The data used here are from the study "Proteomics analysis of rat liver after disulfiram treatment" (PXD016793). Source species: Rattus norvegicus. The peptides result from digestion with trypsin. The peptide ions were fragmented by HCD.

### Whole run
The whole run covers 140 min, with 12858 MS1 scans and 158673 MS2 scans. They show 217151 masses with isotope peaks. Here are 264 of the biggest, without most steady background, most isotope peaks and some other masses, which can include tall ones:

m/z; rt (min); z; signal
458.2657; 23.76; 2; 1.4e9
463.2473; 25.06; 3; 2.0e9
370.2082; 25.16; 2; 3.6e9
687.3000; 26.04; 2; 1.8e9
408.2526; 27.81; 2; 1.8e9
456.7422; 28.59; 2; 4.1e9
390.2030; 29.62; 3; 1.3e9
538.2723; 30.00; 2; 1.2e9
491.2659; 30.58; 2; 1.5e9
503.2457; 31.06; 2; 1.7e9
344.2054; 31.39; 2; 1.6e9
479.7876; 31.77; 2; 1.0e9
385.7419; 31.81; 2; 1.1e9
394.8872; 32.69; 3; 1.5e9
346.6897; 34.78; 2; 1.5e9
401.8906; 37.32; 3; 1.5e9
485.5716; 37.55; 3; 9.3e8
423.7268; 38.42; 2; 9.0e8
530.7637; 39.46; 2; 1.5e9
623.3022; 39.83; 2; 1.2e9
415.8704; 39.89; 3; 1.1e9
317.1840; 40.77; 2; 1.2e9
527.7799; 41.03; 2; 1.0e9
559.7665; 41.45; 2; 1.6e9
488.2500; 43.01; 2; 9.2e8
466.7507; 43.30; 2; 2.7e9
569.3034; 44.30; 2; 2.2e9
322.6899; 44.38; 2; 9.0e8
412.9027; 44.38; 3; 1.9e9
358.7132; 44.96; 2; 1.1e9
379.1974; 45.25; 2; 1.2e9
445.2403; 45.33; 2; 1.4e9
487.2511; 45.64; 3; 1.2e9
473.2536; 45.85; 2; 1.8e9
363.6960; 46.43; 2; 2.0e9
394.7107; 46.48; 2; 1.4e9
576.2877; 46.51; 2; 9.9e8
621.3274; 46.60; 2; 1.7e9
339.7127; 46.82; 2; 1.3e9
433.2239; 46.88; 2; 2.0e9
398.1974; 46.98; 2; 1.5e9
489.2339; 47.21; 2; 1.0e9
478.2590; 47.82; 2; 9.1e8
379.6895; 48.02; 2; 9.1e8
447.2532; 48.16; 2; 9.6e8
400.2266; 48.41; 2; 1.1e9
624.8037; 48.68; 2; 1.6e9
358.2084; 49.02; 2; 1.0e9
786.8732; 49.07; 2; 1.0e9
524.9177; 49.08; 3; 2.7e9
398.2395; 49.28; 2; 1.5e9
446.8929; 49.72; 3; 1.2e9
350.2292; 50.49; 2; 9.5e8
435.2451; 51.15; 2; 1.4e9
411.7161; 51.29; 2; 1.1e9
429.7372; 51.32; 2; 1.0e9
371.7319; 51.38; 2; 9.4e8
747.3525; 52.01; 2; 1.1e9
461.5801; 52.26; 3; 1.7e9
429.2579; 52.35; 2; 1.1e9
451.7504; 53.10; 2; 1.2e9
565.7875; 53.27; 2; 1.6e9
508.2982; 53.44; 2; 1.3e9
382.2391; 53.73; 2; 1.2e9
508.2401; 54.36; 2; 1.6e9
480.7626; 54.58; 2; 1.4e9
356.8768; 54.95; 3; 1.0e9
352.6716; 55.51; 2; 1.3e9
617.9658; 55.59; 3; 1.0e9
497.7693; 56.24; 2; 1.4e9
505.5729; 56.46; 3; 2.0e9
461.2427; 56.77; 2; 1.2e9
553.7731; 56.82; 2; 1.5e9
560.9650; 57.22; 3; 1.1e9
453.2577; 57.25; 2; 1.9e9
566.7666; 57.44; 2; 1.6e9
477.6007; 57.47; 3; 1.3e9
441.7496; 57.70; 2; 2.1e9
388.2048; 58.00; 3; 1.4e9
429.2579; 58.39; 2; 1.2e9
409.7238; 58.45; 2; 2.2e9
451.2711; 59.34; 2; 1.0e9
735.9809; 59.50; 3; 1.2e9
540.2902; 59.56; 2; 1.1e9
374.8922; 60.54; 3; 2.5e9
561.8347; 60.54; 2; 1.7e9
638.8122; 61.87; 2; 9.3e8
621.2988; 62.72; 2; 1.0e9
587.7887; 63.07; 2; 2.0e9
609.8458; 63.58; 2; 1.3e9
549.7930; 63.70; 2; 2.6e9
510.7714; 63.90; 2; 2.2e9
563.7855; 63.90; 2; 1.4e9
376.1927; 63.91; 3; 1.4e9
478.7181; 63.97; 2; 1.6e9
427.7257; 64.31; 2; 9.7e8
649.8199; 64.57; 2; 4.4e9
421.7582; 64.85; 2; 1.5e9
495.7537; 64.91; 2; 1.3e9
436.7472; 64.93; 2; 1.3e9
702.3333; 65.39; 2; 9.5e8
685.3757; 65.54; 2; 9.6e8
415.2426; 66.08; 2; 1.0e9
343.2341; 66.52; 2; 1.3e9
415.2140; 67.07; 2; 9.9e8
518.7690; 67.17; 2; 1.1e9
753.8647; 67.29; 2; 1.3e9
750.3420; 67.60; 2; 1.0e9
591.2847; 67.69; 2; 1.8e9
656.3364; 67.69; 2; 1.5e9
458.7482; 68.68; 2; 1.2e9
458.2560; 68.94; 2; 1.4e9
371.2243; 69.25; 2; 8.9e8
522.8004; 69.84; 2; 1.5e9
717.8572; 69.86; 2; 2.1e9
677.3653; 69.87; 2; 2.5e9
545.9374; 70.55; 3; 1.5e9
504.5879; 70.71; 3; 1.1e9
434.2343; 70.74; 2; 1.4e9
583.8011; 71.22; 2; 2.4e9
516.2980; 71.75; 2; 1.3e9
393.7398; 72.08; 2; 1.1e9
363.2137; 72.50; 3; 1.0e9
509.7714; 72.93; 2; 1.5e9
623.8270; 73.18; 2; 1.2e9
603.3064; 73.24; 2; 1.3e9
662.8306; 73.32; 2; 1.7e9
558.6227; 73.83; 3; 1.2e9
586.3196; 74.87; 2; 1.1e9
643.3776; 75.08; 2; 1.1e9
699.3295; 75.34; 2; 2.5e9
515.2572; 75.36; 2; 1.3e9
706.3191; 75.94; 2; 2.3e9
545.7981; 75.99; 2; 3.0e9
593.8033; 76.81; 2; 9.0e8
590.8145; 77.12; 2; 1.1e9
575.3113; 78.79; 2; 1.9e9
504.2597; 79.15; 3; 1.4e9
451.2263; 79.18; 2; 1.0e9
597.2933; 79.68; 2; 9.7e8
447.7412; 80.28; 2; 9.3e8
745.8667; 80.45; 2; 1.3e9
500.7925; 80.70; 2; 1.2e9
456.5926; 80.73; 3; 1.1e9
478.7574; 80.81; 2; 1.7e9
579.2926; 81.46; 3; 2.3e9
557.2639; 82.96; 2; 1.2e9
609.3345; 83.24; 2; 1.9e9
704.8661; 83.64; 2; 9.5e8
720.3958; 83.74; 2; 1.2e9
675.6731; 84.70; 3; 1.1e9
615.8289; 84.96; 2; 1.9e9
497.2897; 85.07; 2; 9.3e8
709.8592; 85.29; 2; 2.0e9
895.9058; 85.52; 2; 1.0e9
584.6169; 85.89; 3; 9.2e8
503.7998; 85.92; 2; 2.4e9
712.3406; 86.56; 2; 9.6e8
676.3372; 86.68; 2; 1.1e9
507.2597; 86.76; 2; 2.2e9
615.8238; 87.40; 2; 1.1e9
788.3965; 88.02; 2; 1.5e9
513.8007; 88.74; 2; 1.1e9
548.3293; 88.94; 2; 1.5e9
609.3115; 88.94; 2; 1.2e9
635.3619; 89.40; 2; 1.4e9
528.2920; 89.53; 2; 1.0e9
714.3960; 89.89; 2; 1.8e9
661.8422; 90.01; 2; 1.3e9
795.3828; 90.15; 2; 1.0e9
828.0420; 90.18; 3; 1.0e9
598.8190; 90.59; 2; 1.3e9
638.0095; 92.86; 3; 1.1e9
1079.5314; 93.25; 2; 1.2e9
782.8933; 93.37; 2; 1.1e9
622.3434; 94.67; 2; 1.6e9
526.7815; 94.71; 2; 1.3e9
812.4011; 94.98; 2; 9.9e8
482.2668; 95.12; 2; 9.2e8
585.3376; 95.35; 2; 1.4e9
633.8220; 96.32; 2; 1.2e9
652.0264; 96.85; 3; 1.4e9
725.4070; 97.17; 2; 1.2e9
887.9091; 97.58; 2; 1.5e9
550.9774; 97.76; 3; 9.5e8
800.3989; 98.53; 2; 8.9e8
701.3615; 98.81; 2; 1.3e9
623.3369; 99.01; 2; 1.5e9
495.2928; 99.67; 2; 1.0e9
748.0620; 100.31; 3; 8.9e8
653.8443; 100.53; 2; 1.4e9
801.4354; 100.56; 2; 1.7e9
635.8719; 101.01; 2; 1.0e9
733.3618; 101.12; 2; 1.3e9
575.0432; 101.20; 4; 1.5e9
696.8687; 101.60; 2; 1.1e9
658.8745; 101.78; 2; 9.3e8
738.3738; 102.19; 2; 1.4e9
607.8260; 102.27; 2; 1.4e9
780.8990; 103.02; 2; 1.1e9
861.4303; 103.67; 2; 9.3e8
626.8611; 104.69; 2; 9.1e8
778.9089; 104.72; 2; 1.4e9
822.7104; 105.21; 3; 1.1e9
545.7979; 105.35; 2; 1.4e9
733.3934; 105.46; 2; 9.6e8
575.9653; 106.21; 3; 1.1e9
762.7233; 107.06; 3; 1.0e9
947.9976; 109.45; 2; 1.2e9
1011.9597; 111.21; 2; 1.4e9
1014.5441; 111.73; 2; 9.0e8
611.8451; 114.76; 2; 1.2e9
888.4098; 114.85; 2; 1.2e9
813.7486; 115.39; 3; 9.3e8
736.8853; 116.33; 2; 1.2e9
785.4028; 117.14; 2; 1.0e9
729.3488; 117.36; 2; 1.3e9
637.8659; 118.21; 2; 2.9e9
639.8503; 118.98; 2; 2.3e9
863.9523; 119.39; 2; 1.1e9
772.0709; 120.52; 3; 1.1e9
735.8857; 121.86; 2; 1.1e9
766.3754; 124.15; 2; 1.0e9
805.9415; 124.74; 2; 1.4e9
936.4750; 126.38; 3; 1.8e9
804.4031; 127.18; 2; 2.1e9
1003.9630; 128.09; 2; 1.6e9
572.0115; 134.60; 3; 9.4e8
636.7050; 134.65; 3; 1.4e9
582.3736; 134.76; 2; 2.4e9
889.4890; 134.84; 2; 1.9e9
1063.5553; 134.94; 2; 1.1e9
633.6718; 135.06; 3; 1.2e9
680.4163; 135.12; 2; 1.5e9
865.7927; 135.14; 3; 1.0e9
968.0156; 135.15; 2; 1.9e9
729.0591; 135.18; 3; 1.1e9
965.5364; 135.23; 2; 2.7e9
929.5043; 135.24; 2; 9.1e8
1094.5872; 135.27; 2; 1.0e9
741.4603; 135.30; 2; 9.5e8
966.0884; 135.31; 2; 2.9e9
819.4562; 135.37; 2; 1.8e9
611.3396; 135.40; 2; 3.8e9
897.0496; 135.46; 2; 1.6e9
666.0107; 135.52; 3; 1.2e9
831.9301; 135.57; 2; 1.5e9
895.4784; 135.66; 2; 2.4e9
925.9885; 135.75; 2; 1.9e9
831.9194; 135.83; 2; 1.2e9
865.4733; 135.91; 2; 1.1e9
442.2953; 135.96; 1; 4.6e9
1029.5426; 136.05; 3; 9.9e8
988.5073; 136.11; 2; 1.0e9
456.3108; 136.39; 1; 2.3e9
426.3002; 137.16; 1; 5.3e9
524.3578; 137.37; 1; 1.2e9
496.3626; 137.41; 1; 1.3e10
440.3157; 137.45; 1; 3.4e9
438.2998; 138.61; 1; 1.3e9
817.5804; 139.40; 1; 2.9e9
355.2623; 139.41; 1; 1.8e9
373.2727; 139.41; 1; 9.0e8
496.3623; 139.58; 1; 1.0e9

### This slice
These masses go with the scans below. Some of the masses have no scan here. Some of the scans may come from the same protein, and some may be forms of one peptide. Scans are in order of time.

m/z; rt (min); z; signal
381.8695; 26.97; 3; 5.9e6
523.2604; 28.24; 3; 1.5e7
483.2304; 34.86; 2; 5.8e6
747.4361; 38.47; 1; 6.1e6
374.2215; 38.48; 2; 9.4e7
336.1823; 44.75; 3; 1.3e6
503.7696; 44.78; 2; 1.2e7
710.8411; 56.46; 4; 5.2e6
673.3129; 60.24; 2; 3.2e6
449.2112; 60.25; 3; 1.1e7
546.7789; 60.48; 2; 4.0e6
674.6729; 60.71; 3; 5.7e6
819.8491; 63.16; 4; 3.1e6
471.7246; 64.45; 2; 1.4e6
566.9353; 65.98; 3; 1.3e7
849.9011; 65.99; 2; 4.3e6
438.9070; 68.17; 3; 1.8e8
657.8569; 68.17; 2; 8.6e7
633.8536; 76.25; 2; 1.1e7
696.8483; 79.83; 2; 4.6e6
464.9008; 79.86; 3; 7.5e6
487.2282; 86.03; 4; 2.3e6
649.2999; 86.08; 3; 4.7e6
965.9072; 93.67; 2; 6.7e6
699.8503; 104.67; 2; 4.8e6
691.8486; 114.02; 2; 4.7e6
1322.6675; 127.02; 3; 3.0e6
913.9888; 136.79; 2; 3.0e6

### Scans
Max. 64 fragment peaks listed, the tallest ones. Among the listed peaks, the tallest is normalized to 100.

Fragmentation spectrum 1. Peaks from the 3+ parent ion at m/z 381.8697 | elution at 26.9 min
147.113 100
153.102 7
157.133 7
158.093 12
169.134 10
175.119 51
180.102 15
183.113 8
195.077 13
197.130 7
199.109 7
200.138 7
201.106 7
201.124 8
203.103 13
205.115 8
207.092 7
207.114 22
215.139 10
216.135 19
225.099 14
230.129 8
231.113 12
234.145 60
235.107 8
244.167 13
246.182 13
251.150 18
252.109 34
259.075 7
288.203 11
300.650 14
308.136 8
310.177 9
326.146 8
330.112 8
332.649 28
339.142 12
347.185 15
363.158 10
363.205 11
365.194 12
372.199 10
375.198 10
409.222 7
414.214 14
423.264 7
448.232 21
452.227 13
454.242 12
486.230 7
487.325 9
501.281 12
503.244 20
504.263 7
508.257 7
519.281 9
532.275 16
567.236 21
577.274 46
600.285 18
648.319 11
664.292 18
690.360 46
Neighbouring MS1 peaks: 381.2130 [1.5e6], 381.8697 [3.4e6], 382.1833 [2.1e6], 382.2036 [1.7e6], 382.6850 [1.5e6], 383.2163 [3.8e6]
Peaks accounted for:
ion	m/z
y1	175.12
y2	288.20
y3	448.23
y4	577.27
y5	690.36
y6(2+)	414.21
y8(2+)	508.26
b4	454.24
y1-NH3	158.09
TSH-H2O internal	308.14
TSH internal	326.15
Putative peptide: KTSHLEC[Carbamidomethyl]IR
ID confidence: 99%

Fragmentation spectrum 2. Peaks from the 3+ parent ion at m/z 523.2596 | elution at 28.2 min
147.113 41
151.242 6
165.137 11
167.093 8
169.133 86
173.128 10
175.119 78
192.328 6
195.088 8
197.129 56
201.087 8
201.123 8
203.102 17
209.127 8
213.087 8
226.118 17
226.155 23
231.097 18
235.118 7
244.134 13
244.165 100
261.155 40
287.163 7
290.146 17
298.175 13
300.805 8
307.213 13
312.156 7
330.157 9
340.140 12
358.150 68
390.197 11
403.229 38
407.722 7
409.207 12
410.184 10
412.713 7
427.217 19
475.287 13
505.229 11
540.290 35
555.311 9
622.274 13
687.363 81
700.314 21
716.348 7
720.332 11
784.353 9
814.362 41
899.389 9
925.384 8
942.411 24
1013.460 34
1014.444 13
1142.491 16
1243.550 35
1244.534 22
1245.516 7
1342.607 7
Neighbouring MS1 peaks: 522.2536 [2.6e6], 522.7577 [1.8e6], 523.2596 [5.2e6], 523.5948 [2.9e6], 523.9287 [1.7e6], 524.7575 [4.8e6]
Peaks accounted for:
ion	m/z
y1	175.12
y2	290.15
y3	403.23
y4	540.29
y5	700.31
y6	814.36
y7	942.41
y8	1013.46
y9	1142.49
y10	1243.55
y10(2+)	622.27
y11	1342.61
y12(2+)	720.33
b2	226.16
b5	555.31
y7-NH3	925.38
b2-NH3	209.13
b3-H2O	307.21
PVT internal	298.18
PVTE internal	427.22
Putative peptide: KPVTEAQNC[Carbamidomethyl]HLDR
ID confidence: 99%

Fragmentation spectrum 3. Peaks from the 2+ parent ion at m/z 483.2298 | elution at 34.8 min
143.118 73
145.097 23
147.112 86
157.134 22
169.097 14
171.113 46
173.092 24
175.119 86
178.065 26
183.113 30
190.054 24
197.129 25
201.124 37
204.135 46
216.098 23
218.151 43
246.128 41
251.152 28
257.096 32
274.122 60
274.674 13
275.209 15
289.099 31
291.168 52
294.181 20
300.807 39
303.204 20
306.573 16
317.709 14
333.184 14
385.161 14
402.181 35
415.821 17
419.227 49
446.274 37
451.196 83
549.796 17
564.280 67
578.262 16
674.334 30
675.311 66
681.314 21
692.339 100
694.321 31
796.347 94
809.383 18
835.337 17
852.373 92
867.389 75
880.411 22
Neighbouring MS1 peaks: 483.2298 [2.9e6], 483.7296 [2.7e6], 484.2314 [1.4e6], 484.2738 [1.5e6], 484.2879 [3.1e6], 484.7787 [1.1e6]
Peaks accounted for:
ion	m/z
y1	147.11
y2	204.14
y3	291.17
y4	451.20
y5	564.28
y6	692.34
y7	852.37
b2	274.12
b3	402.18
y6-H2O	674.33
y6-NH3	675.31
y7-NH3	835.34
a2	246.13
Putative peptide: LC[Carbamidomethyl]QLC[Carbamidomethyl]SGK
ID confidence: 99%

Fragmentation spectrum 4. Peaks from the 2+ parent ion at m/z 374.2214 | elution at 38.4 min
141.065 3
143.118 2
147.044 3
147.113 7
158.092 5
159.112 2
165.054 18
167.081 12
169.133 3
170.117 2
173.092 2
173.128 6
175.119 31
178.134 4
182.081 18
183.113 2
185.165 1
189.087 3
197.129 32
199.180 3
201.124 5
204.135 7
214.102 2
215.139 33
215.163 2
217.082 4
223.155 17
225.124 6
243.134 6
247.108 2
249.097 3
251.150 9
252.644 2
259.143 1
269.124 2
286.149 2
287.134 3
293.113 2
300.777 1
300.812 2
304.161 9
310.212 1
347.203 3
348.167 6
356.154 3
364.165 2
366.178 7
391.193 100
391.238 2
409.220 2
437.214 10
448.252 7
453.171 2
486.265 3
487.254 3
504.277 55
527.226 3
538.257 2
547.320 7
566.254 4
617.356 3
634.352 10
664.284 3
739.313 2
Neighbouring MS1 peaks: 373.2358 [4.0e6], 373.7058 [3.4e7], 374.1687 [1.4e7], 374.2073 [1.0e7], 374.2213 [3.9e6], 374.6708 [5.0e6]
Peaks accounted for:
ion	m/z
y1	175.12
y3	347.20
y4	448.25
y5	547.32
y6	634.35
b2	201.12
y1-NH3	158.09
y2-NH3	259.14
b2-H2O	183.11
a2	173.13
Putative peptide: LSVTATR
ID confidence: 85%

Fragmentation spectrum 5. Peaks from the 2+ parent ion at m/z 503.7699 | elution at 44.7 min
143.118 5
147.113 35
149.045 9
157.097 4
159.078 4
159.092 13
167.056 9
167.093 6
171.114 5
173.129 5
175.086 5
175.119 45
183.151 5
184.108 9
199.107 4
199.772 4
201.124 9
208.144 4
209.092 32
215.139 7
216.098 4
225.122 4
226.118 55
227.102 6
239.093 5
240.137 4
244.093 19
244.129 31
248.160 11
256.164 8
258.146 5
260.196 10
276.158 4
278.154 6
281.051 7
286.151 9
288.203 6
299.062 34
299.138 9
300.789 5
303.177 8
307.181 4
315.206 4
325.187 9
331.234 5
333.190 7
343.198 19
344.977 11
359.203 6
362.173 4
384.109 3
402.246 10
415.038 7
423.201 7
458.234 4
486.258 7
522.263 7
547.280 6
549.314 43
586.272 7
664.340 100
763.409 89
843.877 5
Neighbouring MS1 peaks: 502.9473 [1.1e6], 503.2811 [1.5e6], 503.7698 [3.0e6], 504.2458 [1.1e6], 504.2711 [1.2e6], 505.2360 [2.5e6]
Peaks accounted for:
ion	m/z
y1	175.12
y2	303.18
y3	402.25
y4	549.31
y5	664.34
y6	763.41
b2	244.13
b3	343.20
y2-NH3	286.15
b2-H2O	226.12
b2-NH3	227.10
b3-H2O	325.19
a3	315.21
VDF internal	362.17
Putative peptide: DKVDFVQR
ID confidence: 99%

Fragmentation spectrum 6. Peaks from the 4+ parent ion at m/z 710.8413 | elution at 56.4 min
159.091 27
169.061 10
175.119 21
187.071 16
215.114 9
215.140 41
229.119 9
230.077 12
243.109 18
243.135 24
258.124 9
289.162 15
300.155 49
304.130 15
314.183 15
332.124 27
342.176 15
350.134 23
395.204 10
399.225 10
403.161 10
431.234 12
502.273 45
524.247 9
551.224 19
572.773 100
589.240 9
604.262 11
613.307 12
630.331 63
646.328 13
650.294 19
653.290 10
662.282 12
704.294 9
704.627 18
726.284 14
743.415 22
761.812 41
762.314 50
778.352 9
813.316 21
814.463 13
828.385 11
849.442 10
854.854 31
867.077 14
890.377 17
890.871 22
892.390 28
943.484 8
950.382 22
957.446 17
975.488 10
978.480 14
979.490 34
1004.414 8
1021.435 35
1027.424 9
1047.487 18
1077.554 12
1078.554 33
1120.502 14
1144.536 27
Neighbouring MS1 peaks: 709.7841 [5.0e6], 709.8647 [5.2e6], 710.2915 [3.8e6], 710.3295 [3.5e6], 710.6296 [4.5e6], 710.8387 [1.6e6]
Peaks accounted for:
ion	m/z
y1	175.12
y3	431.23
y4	502.27
y5	630.33
y6	743.42
b2	243.14
b3	300.16
y5-NH3	613.31
a2	215.14
Putative peptide: LEGQSPPHSPPKGPEEDDEAIQAQQR
ID confidence: 90%
Probably co-isolated: ADIVENQVM[Oxidation]DNR [z=2] - b2 187.07, y2 289.16, b4 399.23, y4 551.22, y5 650.29, y6 778.35, y7 892.39, y8 1021.44, y9 1120.50

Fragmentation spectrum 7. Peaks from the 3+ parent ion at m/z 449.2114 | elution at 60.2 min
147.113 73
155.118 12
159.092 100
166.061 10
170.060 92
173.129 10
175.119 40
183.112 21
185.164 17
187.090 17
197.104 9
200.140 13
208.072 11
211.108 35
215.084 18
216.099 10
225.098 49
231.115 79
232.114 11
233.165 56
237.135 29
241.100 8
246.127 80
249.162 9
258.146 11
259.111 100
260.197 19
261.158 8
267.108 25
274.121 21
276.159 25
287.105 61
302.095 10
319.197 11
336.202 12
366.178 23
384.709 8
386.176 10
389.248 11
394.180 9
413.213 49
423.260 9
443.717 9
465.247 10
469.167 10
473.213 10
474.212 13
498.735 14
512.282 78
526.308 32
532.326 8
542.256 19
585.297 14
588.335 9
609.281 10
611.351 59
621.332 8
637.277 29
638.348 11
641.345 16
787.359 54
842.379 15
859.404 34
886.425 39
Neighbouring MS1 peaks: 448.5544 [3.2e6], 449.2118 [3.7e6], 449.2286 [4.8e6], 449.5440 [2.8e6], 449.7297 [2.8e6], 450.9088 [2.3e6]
Peaks accounted for:
ion	m/z
y1	147.11
y3	319.20
y5	585.30
y7	787.36
y7(2+)	394.18
y8	886.43
y8(2+)	443.72
immonium W	159.09
Putative peptide: WC[Carbamidomethyl]IVSDHEATK
ID confidence: 99%

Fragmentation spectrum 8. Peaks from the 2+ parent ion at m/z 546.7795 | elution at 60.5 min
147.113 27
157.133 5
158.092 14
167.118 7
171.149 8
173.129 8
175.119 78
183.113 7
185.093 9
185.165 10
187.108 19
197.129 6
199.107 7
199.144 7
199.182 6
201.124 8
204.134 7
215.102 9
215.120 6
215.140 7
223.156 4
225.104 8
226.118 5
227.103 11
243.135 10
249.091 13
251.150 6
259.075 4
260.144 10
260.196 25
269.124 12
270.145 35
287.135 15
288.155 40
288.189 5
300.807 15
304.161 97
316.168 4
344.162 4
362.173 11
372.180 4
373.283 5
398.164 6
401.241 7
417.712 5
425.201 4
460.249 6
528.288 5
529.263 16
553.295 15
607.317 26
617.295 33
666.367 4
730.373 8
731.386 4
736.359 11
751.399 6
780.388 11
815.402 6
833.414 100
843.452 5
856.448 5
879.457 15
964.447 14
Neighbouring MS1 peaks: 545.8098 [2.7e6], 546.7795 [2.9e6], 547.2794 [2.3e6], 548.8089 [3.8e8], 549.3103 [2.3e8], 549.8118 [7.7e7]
Peaks accounted for:
ion	m/z
y1	175.12
y2	304.16
y4	460.25
y5	607.32
y6	736.36
y7	833.41
y8	964.45
b2	260.14
y1-NH3	158.09
y2-NH3	287.14
y7-H2O	815.40
PE-CO internal	199.11
PE internal	227.10
Putative peptide: KMPEFGVER
ID confidence: 99%

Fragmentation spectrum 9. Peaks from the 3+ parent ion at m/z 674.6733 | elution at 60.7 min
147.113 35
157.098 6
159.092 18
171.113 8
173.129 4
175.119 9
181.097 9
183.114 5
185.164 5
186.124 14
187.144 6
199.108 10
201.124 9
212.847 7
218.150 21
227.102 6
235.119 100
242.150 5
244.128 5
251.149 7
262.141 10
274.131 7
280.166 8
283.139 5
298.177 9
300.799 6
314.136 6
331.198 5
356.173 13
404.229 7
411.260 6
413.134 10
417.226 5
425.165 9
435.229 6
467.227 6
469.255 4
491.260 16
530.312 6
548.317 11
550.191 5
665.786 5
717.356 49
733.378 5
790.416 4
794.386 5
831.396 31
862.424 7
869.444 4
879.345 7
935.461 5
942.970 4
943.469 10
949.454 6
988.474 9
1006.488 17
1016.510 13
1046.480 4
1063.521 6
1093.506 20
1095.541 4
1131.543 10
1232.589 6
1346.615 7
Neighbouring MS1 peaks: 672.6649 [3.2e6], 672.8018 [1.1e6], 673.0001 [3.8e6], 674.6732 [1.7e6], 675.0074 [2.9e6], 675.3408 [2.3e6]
Peaks accounted for:
ion	m/z
y1	147.11
y2	218.15
y3	404.23
y4	491.26
y6	717.36
y7	831.40
y9	1016.51
y10	1131.54
y11	1232.59
y12	1346.62
y14(2+)	794.39
y17(2+)	942.97
b2	235.12
b4	435.23
b5	548.32
b7	790.42
b9	1006.49
b10	1063.52
y2-NH3	201.12
b4-H2O	417.23
b5-H2O	530.31
b9-H2O	988.47
b10-NH3	1046.48
PT-CO internal	171.11
PT-H2O internal	181.10
GK internal	186.12
PT internal	199.11
PE internal	227.10
LQ internal	242.15
PTV-H2O internal	280.17
PTV internal	298.18
PES internal	314.14
PTVL internal	411.26
immonium W	159.09
y17(2+) iso1	943.47
Putative peptide: HPTVLQNTDGKNPESWAK
ID confidence: 99%

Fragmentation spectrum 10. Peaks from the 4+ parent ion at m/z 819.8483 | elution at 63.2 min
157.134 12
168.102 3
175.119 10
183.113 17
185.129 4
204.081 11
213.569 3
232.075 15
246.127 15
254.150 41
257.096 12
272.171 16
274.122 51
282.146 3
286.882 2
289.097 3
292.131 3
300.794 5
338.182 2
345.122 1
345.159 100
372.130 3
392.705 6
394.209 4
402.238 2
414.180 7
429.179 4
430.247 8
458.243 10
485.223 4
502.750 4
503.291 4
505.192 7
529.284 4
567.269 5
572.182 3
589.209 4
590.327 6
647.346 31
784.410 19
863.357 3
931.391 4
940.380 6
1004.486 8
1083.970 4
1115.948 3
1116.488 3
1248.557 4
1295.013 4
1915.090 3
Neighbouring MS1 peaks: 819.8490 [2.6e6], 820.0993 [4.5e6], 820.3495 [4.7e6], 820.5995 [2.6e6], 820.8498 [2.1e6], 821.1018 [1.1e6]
Peaks accounted for:
ion	m/z
y1	175.12
y5	503.29
y6	590.33
y7	647.35
y8	784.41
y8(2+)	392.71
y10	1004.49
y10(2+)	502.75
y11(2+)	567.27
y12	1248.56
y25(3+)	863.36
y27(3+)	940.38
b2	274.12
b3	345.16
b4	458.24
a2	246.13
a4	430.25
AL-CO internal	157.13
AL internal	185.13
C[Carbamidomethyl]A-CO internal	204.08
C[Carbamidomethyl]A internal	232.08
C[Carbamidomethyl]AG internal	289.10
C[Carbamidomethyl]ALC[Carbamidomethyl] internal	505.19
Putative peptide: LC[Carbamidomethyl]ALC[Carbamidomethyl]AGGNEPAHM[Oxidation]C[Carbamidomethyl]AANNDEGYHGSSGALR
ID confidence: 90%

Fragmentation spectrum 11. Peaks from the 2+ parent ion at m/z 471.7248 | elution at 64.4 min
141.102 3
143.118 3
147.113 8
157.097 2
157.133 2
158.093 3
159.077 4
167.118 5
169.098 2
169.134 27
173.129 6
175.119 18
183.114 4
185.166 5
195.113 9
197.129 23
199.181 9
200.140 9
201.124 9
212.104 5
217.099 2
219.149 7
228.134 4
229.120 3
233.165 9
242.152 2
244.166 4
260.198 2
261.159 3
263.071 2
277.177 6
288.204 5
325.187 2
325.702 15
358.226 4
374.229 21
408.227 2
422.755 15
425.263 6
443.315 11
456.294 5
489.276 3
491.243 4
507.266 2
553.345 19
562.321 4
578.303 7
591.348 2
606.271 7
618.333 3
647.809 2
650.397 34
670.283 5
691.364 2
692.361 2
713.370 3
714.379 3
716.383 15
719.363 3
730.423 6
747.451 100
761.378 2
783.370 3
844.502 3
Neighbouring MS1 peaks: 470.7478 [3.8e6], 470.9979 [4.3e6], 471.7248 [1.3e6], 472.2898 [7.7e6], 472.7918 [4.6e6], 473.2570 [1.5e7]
Peaks accounted for: none made
Putative peptide: no peptide assigned
Seems to contain ions of: VPPPPPIAR [z=2] - y1 175.12, b2 197.13, y4 456.29, y5 553.35, y6 650.40, y7 747.45, y8 844.50

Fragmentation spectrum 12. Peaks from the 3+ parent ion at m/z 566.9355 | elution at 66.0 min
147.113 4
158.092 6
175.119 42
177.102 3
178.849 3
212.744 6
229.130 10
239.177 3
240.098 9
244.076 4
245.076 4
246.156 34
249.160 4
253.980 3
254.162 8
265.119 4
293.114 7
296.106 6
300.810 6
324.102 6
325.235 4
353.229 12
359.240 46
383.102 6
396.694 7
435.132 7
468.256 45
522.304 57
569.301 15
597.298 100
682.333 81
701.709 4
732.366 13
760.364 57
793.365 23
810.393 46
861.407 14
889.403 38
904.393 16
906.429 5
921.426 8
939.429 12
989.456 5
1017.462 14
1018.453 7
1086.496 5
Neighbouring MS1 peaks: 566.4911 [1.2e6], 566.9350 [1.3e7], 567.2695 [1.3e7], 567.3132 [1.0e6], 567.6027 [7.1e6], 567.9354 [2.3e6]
Peaks accounted for:
ion	m/z
y1	175.12
y2	246.16
y3	359.24
y4	522.30
y5	682.33
y6	810.39
y7	939.43
b2	254.16
b3	353.23
b4	468.26
b5	597.30
b6	760.36
b7	889.40
b8	1017.46
y1-NH3	158.09
y2-NH3	229.13
y6-NH3	793.37
y7-H2O	921.43
a3	325.24
a5	569.30
a6	732.37
a7	861.41
DE internal	245.08
EY-CO internal	265.12
EY internal	293.11
C[Carbamidomethyl]Y-CO internal	296.11
C[Carbamidomethyl]Y internal	324.10
Putative peptide: RPVDEYEQC[Carbamidomethyl]YLAR
ID confidence: 99%

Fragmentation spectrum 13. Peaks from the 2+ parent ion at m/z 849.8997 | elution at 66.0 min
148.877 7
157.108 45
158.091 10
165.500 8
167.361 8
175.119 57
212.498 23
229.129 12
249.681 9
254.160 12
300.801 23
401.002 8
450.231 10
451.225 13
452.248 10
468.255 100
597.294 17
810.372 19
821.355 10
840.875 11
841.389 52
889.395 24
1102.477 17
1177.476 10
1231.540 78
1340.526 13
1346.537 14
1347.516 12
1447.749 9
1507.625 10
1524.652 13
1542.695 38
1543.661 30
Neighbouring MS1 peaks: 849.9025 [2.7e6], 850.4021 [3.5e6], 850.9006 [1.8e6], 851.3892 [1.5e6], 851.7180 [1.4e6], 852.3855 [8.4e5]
Same neutral mass as scan 12, at another charge and at about the same time. The peaks in common include scan 12's b2, b4, b5, b7 and y1.
Peaks accounted for:
ion	m/z
y1	175.12
y6	810.37
y8	1102.48
y9	1231.54
y10	1346.54
y12	1542.70
b2	254.16
b4	468.26
b5	597.29
b7	889.40
b9	1177.48
b10	1340.53
b12	1524.65
y1-H2O	157.11
y1-NH3	158.09
y2-NH3	229.13
b4-NH3	451.23
b12-NH3	1507.63
p-H2O(2+)	840.88
p-NH3(2+)	841.39
Putative peptide: RPVDEYEQC[Carbamidomethyl]YLAR
ID confidence: 99%

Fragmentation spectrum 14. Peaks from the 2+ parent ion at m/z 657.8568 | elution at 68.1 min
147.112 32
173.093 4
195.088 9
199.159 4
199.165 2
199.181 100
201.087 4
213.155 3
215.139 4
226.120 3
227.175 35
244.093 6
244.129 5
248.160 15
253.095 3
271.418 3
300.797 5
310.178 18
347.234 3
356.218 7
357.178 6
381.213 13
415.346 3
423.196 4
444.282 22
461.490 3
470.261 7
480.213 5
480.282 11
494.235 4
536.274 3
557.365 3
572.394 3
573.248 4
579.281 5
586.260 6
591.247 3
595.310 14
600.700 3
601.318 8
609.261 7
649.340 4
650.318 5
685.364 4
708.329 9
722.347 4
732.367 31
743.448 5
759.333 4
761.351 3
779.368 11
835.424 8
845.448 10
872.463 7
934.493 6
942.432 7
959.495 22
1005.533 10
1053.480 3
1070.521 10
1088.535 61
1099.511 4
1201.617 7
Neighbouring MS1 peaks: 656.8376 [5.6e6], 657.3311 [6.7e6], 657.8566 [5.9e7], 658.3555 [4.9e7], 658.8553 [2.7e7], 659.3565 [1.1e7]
Peaks accounted for:
ion	m/z
y1	147.11
y2	310.18
y3	381.21
y4	480.28
y5	595.31
y6	732.37
y7	845.45
y8	959.50
y9	1088.54
y10	1201.62
y10(2+)	601.32
b2	227.18
b3	356.22
b4	470.26
b7	835.42
b8	934.49
b9	1005.53
y9-H2O	1070.52
a2	199.18
p-NH3(2+)	649.34
EN internal	244.09
HD internal	253.10
IEN internal	357.18
HDVA internal	423.20
ENLH internal	494.24
Putative peptide: IIENLHDVAYK
ID confidence: 99%
Probably co-isolated: AEDKEWIPVTK [z=2] - b2 201.09, y2 248.16, y4 444.28, y5 557.37, b5 573.25, y6 743.45, b6 759.33

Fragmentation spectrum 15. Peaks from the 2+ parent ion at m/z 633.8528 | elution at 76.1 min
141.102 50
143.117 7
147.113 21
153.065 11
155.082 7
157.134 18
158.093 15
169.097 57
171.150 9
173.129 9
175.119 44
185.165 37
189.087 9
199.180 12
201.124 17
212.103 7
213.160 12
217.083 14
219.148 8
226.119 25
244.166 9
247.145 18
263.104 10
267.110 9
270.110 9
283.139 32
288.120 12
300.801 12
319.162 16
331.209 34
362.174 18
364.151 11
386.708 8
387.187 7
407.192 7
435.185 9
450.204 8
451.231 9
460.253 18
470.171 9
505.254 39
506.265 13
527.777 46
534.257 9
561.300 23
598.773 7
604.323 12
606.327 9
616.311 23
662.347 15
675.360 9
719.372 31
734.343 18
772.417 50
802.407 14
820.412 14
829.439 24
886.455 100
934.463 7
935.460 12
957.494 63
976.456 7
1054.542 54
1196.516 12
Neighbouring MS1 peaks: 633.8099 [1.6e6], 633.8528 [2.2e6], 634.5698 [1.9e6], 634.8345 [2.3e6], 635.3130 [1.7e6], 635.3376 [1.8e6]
Peaks accounted for:
ion	m/z
y1	175.12
y4	505.25
y5	604.32
y6	675.36
y7	772.42
y7(2+)	386.71
y8	829.44
y9	886.46
y10	957.49
y11	1054.54
y11(2+)	527.78
b2	213.16
y1-NH3	158.09
a2	185.17
PA-CO internal	141.10
GP internal	155.08
PA internal	169.10
GGP internal	212.10
PAG internal	226.12
PAGG internal	283.14
PAGGPA internal	451.23
Putative peptide: VLPAGGPAVAC[Carbamidomethyl]VR
ID confidence: 99%

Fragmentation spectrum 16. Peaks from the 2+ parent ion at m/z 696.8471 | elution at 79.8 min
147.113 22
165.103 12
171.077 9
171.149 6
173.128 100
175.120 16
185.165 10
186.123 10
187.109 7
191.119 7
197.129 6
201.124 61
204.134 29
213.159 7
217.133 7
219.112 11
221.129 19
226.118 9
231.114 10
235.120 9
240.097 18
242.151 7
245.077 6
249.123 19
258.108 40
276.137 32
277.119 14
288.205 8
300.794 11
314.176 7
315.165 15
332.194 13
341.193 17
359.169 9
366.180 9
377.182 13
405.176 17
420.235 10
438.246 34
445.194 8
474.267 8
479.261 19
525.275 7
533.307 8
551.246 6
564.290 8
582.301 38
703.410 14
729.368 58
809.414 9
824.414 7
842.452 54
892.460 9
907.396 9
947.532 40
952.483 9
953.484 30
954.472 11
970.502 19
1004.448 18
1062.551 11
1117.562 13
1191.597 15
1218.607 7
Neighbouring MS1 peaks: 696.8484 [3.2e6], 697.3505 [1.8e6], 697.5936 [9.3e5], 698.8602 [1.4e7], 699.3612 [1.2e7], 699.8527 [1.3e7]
Peaks accounted for:
ion	m/z
y1	147.11
y2	204.13
y3	341.19
y4	438.25
y5	525.28
y6	582.30
y7	729.37
y8	842.45
y9	970.50
b5	551.25
y2-H2O	186.12
y2-NH3	187.11
y4-H2O	420.24
y6-H2O	564.29
y9-NH3	953.48
b3-H2O	258.11
b4-H2O	405.18
TFQ-H2O internal	359.17
TFQ internal	377.18
Putative peptide: SSTFQLFGSPHGK
ID confidence: 99%

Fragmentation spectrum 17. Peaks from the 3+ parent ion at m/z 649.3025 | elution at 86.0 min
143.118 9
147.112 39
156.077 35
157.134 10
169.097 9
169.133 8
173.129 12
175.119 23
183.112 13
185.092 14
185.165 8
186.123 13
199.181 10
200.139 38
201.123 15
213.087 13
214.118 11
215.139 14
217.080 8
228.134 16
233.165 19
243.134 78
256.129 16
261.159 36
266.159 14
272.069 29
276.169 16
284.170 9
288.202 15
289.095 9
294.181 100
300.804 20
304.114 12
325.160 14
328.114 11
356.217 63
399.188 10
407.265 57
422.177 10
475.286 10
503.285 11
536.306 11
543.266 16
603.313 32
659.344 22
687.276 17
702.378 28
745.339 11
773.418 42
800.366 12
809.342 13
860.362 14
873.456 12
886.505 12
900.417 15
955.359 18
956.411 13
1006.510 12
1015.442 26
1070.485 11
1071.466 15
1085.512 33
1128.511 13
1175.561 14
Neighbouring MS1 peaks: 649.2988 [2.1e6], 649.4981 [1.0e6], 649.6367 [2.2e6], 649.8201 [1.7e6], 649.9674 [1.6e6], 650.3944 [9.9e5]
Peaks accounted for:
ion	m/z
y1	156.08
y2	284.17
y7	900.42
y8	1015.44
y9	1128.51
b2	289.10
y2-H2O	266.16
b2-NH3	272.07
b6-H2O	687.28
b7-H2O	800.37
Putative peptide: QC[Carbamidomethyl]LSSELLDAC[Carbamidomethyl]TFHKH
ID confidence: 90%

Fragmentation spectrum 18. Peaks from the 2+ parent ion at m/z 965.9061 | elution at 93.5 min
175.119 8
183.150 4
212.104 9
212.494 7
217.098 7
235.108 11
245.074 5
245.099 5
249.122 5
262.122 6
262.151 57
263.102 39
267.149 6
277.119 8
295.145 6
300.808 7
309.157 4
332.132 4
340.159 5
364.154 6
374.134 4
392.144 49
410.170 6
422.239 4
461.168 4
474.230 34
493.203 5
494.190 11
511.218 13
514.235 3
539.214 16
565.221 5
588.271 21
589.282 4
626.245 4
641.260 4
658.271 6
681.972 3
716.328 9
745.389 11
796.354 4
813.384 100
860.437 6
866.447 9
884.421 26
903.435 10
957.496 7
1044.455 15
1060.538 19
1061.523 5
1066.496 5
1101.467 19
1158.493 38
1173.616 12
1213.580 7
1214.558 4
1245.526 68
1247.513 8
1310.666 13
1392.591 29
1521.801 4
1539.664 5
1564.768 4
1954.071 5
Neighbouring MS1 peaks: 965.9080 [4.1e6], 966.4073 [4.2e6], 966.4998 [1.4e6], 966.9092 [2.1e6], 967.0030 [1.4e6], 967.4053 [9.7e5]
Peaks accounted for:
ion	m/z
y1	175.12
y2	262.15
y4	474.23
y5	588.27
y7	716.33
y8	813.38
y9	884.42
y10	1044.46
y11	1101.47
y12	1158.49
y13	1245.53
y14	1392.59
y15	1539.66
b2	263.10
b3	392.14
b4	539.21
y8-NH3	796.35
b3-H2O	374.13
a2	235.11
a4	511.22
NP internal	212.10
EF-CO internal	249.12
FF-CO internal	267.15
EF internal	277.12
FF internal	295.15
PGAN internal	340.16
Putative peptide: FDEFFSGGC[Carbamidomethyl]APGANPDSR
ID confidence: 99%

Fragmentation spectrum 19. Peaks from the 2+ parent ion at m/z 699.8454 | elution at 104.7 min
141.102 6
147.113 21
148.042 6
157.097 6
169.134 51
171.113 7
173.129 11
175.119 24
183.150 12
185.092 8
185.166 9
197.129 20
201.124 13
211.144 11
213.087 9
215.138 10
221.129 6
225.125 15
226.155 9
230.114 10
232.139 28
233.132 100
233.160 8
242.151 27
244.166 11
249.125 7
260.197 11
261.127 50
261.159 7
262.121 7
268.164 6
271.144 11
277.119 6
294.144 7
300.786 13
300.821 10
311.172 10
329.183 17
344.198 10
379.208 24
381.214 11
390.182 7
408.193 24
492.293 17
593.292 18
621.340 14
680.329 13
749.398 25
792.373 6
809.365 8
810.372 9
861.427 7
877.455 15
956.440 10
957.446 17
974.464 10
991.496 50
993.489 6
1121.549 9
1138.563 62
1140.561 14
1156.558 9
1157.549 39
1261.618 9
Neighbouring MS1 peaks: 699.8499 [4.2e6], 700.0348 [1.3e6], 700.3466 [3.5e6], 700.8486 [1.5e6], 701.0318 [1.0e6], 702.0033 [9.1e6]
Peaks accounted for:
ion	m/z
y1	175.12
y2	232.14
y3	379.21
y4	492.29
y5	621.34
y5(2+)	311.17
y6	749.40
y7	877.46
y8	991.50
y9	1138.56
b2	261.13
b3	408.19
y8-NH3	974.46
y9-NH3	1121.55
b2-CH4SO	197.13
b3-CH4SO	344.20
b3-H2O	390.18
a2	233.13
LF internal	261.16
FN internal	262.12
Putative peptide: M[Oxidation]LFNQQELFGR
ID confidence: 99%
Probably co-isolated: LQSLFESPDFSK [z=2] - y1 147.11, b2 242.15, b3 329.18, y3 381.21, y5 593.29, y6 680.33, y7 809.37, y8 956.44, y10 1156.56

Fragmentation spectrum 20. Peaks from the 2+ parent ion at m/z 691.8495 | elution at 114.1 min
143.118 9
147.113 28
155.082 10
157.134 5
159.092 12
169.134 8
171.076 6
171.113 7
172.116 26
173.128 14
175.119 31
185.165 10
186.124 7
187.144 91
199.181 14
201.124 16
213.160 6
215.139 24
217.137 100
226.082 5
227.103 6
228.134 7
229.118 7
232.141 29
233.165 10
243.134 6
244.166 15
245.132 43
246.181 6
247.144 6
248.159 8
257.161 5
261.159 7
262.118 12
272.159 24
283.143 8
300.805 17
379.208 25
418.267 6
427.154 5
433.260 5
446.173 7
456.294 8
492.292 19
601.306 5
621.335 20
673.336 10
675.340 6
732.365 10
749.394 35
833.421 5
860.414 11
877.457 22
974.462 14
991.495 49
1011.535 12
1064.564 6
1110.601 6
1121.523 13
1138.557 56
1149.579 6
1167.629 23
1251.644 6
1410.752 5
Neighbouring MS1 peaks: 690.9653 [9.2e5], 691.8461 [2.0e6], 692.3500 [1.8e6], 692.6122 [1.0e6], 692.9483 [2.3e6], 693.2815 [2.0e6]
Against scan 19, the neutral mass is about 15.99 Da lighter. The peaks in common include scan 19's y2, y3, y4, y5, y6, y7, y8 and y9. Moved by the same mass: scan 19's b2 to 245.13.
Peaks accounted for:
ion	m/z
y1	175.12
y2	232.14
y3	379.21
y4	492.29
y5	621.34
y6	749.39
y7	877.46
y8	991.50
y9	1138.56
y10	1251.64
b2	245.13
y6-NH3	732.37
y8-NH3	974.46
a2	217.14
EL-CO internal	215.14
LF-CO internal	233.17
EL internal	243.13
LF internal	261.16
FN internal	262.12
Putative peptide: MLFNQQELFGR
ID confidence: 99%

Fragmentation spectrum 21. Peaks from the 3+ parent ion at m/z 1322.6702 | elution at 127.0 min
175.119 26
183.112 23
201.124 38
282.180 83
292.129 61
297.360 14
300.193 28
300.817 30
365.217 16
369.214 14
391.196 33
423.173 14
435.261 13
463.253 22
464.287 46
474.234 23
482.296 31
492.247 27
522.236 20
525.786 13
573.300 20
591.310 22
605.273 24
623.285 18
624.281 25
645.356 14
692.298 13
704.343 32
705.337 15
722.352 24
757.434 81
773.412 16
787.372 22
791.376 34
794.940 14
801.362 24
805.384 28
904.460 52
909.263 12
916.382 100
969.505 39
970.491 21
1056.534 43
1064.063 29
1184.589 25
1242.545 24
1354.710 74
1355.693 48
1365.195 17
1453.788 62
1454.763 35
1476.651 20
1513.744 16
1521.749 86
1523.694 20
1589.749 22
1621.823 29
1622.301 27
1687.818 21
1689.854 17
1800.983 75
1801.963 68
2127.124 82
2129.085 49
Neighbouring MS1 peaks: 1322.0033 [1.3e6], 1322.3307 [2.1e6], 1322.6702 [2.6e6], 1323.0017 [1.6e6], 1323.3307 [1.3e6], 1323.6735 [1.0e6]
Peaks accounted for:
ion	m/z
y1	175.12
y7	757.43
y9	969.51
y10	1056.53
y11	1184.59
y13	1354.71
y14	1453.79
y17	1800.98
y20	2127.12
y20(2+)	1064.06
y26(2+)	1365.20
y29(2+)	1521.75
y31(2+)	1621.82
b2	201.12
b3	300.19
b4	463.25
b5	591.31
b6	722.35
b2-H2O	183.11
b3-H2O	282.18
b5-H2O	573.30
b6-H2O	704.34
b6-NH3	705.34
b7-H2O	791.38
b8-H2O	904.46
a4	435.26
YQ internal	292.13
VYQ internal	391.20
TVYQ internal	492.25
VYQM internal	522.24
Putative peptide: VTVYQMSLPSESTGIEDPTQPHIVGIQSPDQQAALAR as its M+2 isotope
ID confidence: 90%

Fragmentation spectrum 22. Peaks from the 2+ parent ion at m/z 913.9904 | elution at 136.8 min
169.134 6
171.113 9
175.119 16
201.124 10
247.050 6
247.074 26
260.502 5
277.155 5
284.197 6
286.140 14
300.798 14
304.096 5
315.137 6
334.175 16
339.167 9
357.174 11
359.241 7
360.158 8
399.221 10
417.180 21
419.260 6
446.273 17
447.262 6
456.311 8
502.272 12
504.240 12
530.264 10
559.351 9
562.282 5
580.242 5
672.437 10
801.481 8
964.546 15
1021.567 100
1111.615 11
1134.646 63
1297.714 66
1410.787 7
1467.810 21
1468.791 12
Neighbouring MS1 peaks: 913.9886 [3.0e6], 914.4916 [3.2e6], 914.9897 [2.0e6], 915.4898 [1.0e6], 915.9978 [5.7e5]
Peaks accounted for:
ion	m/z
y1	175.12
y3	359.24
y4	446.27
y5	559.35
y6	672.44
y7	801.48
y8	964.55
y9	1021.57
y10	1134.65
y11	1297.71
y12	1410.79
y13	1467.81
b2	247.07
b3	360.16
b4	417.18
b5	530.26
a5	502.27
IG internal	171.11
LS internal	201.12
LY internal	277.16
IGL internal	284.20
DIG internal	286.14
GLY internal	334.18
DIGL internal	399.22
IGLY internal	447.26
Putative peptide: MDIGLYLGYELLSAIR
ID confidence: 99%

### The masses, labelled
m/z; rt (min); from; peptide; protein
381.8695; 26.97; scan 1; KTSHLEC[Carbamidomethyl]IR; Inhca
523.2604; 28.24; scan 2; KPVTEAQNC[Carbamidomethyl]HLDR; Inhca
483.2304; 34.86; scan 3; LC[Carbamidomethyl]QLC[Carbamidomethyl]SGK; Inhca
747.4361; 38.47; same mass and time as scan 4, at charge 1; LSVTATR; Uqcrc2
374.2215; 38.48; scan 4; LSVTATR; Uqcrc2
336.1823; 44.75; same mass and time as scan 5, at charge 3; DKVDFVQR; Inhca
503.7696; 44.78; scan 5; DKVDFVQR; Inhca
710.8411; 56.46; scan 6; LEGQSPPHSPPKGPEEDDEAIQAQQR; Ecsit
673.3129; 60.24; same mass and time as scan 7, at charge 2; WC[Carbamidomethyl]IVSDHEATK; Inhca
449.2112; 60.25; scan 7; WC[Carbamidomethyl]IVSDHEATK; Inhca
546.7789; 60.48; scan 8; KMPEFGVER; Ecsit
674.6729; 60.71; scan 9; HPTVLQNTDGKNPESWAK; Inhca
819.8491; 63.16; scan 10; LC[Carbamidomethyl]ALC[Carbamidomethyl]AGGNEPAHM[Oxidation]C[Carbamidomethyl]AANNDEGYHGSSGALR; Inhca
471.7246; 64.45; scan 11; unlabelled; -
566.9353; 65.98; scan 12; RPVDEYEQC[Carbamidomethyl]YLAR; Inhca
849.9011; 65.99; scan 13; RPVDEYEQC[Carbamidomethyl]YLAR; Inhca
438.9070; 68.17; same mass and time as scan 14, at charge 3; IIENLHDVAYK; Uqcrc2
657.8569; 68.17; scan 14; IIENLHDVAYK; Uqcrc2
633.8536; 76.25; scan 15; VLPAGGPAVAC[Carbamidomethyl]VR; Inhca
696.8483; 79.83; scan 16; SSTFQLFGSPHGK; Inhca
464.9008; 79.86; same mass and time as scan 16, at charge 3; SSTFQLFGSPHGK; Inhca
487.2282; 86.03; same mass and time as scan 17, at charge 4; QC[Carbamidomethyl]LSSELLDAC[Carbamidomethyl]TFHKH; Inhca
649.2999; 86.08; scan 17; QC[Carbamidomethyl]LSSELLDAC[Carbamidomethyl]TFHKH; Inhca
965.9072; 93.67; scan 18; FDEFFSGGC[Carbamidomethyl]APGANPDSR; Inhca
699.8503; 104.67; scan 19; M[Oxidation]LFNQQELFGR; Inhca
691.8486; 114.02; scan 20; MLFNQQELFGR; Inhca
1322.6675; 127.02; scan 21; VTVYQMSLPSESTGIEDPTQPHIVGIQSPDQQAALAR as its M+2 isotope; Ecsit
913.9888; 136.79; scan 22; MDIGLYLGYELLSAIR; Inhca

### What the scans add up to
- Scans 1, 2, 3, 5, 7, 9, 10, 12, 13, 15, 16, 17, 18, 19, 20 and 22: 14 peptides of Inhibitor of carbonic anhydrase (Inhca, A0ABK0LXQ3). These scans cover residues 135-145, 156-177, 292-299, 360-372, 406-418, 436-451, 604-652, 665-682, 699-711, 722-740 and 793-808 of its 808 residues.
- Scans 4 and 14: 2 peptides of Cytochrome b-c1 complex subunit 2, mitochondrial (Uqcrc2, P32551). These scans cover residues 109-115 and 172-182 of its 452 residues.
- Scans 6, 8 and 21: 3 peptides of Evolutionarily conserved signaling intermediate in Toll pathway, mitochondrial (Ecsit, Q5XIC2). These scans cover residues 115-123, 241-277 and 405-430 of its 434 residues.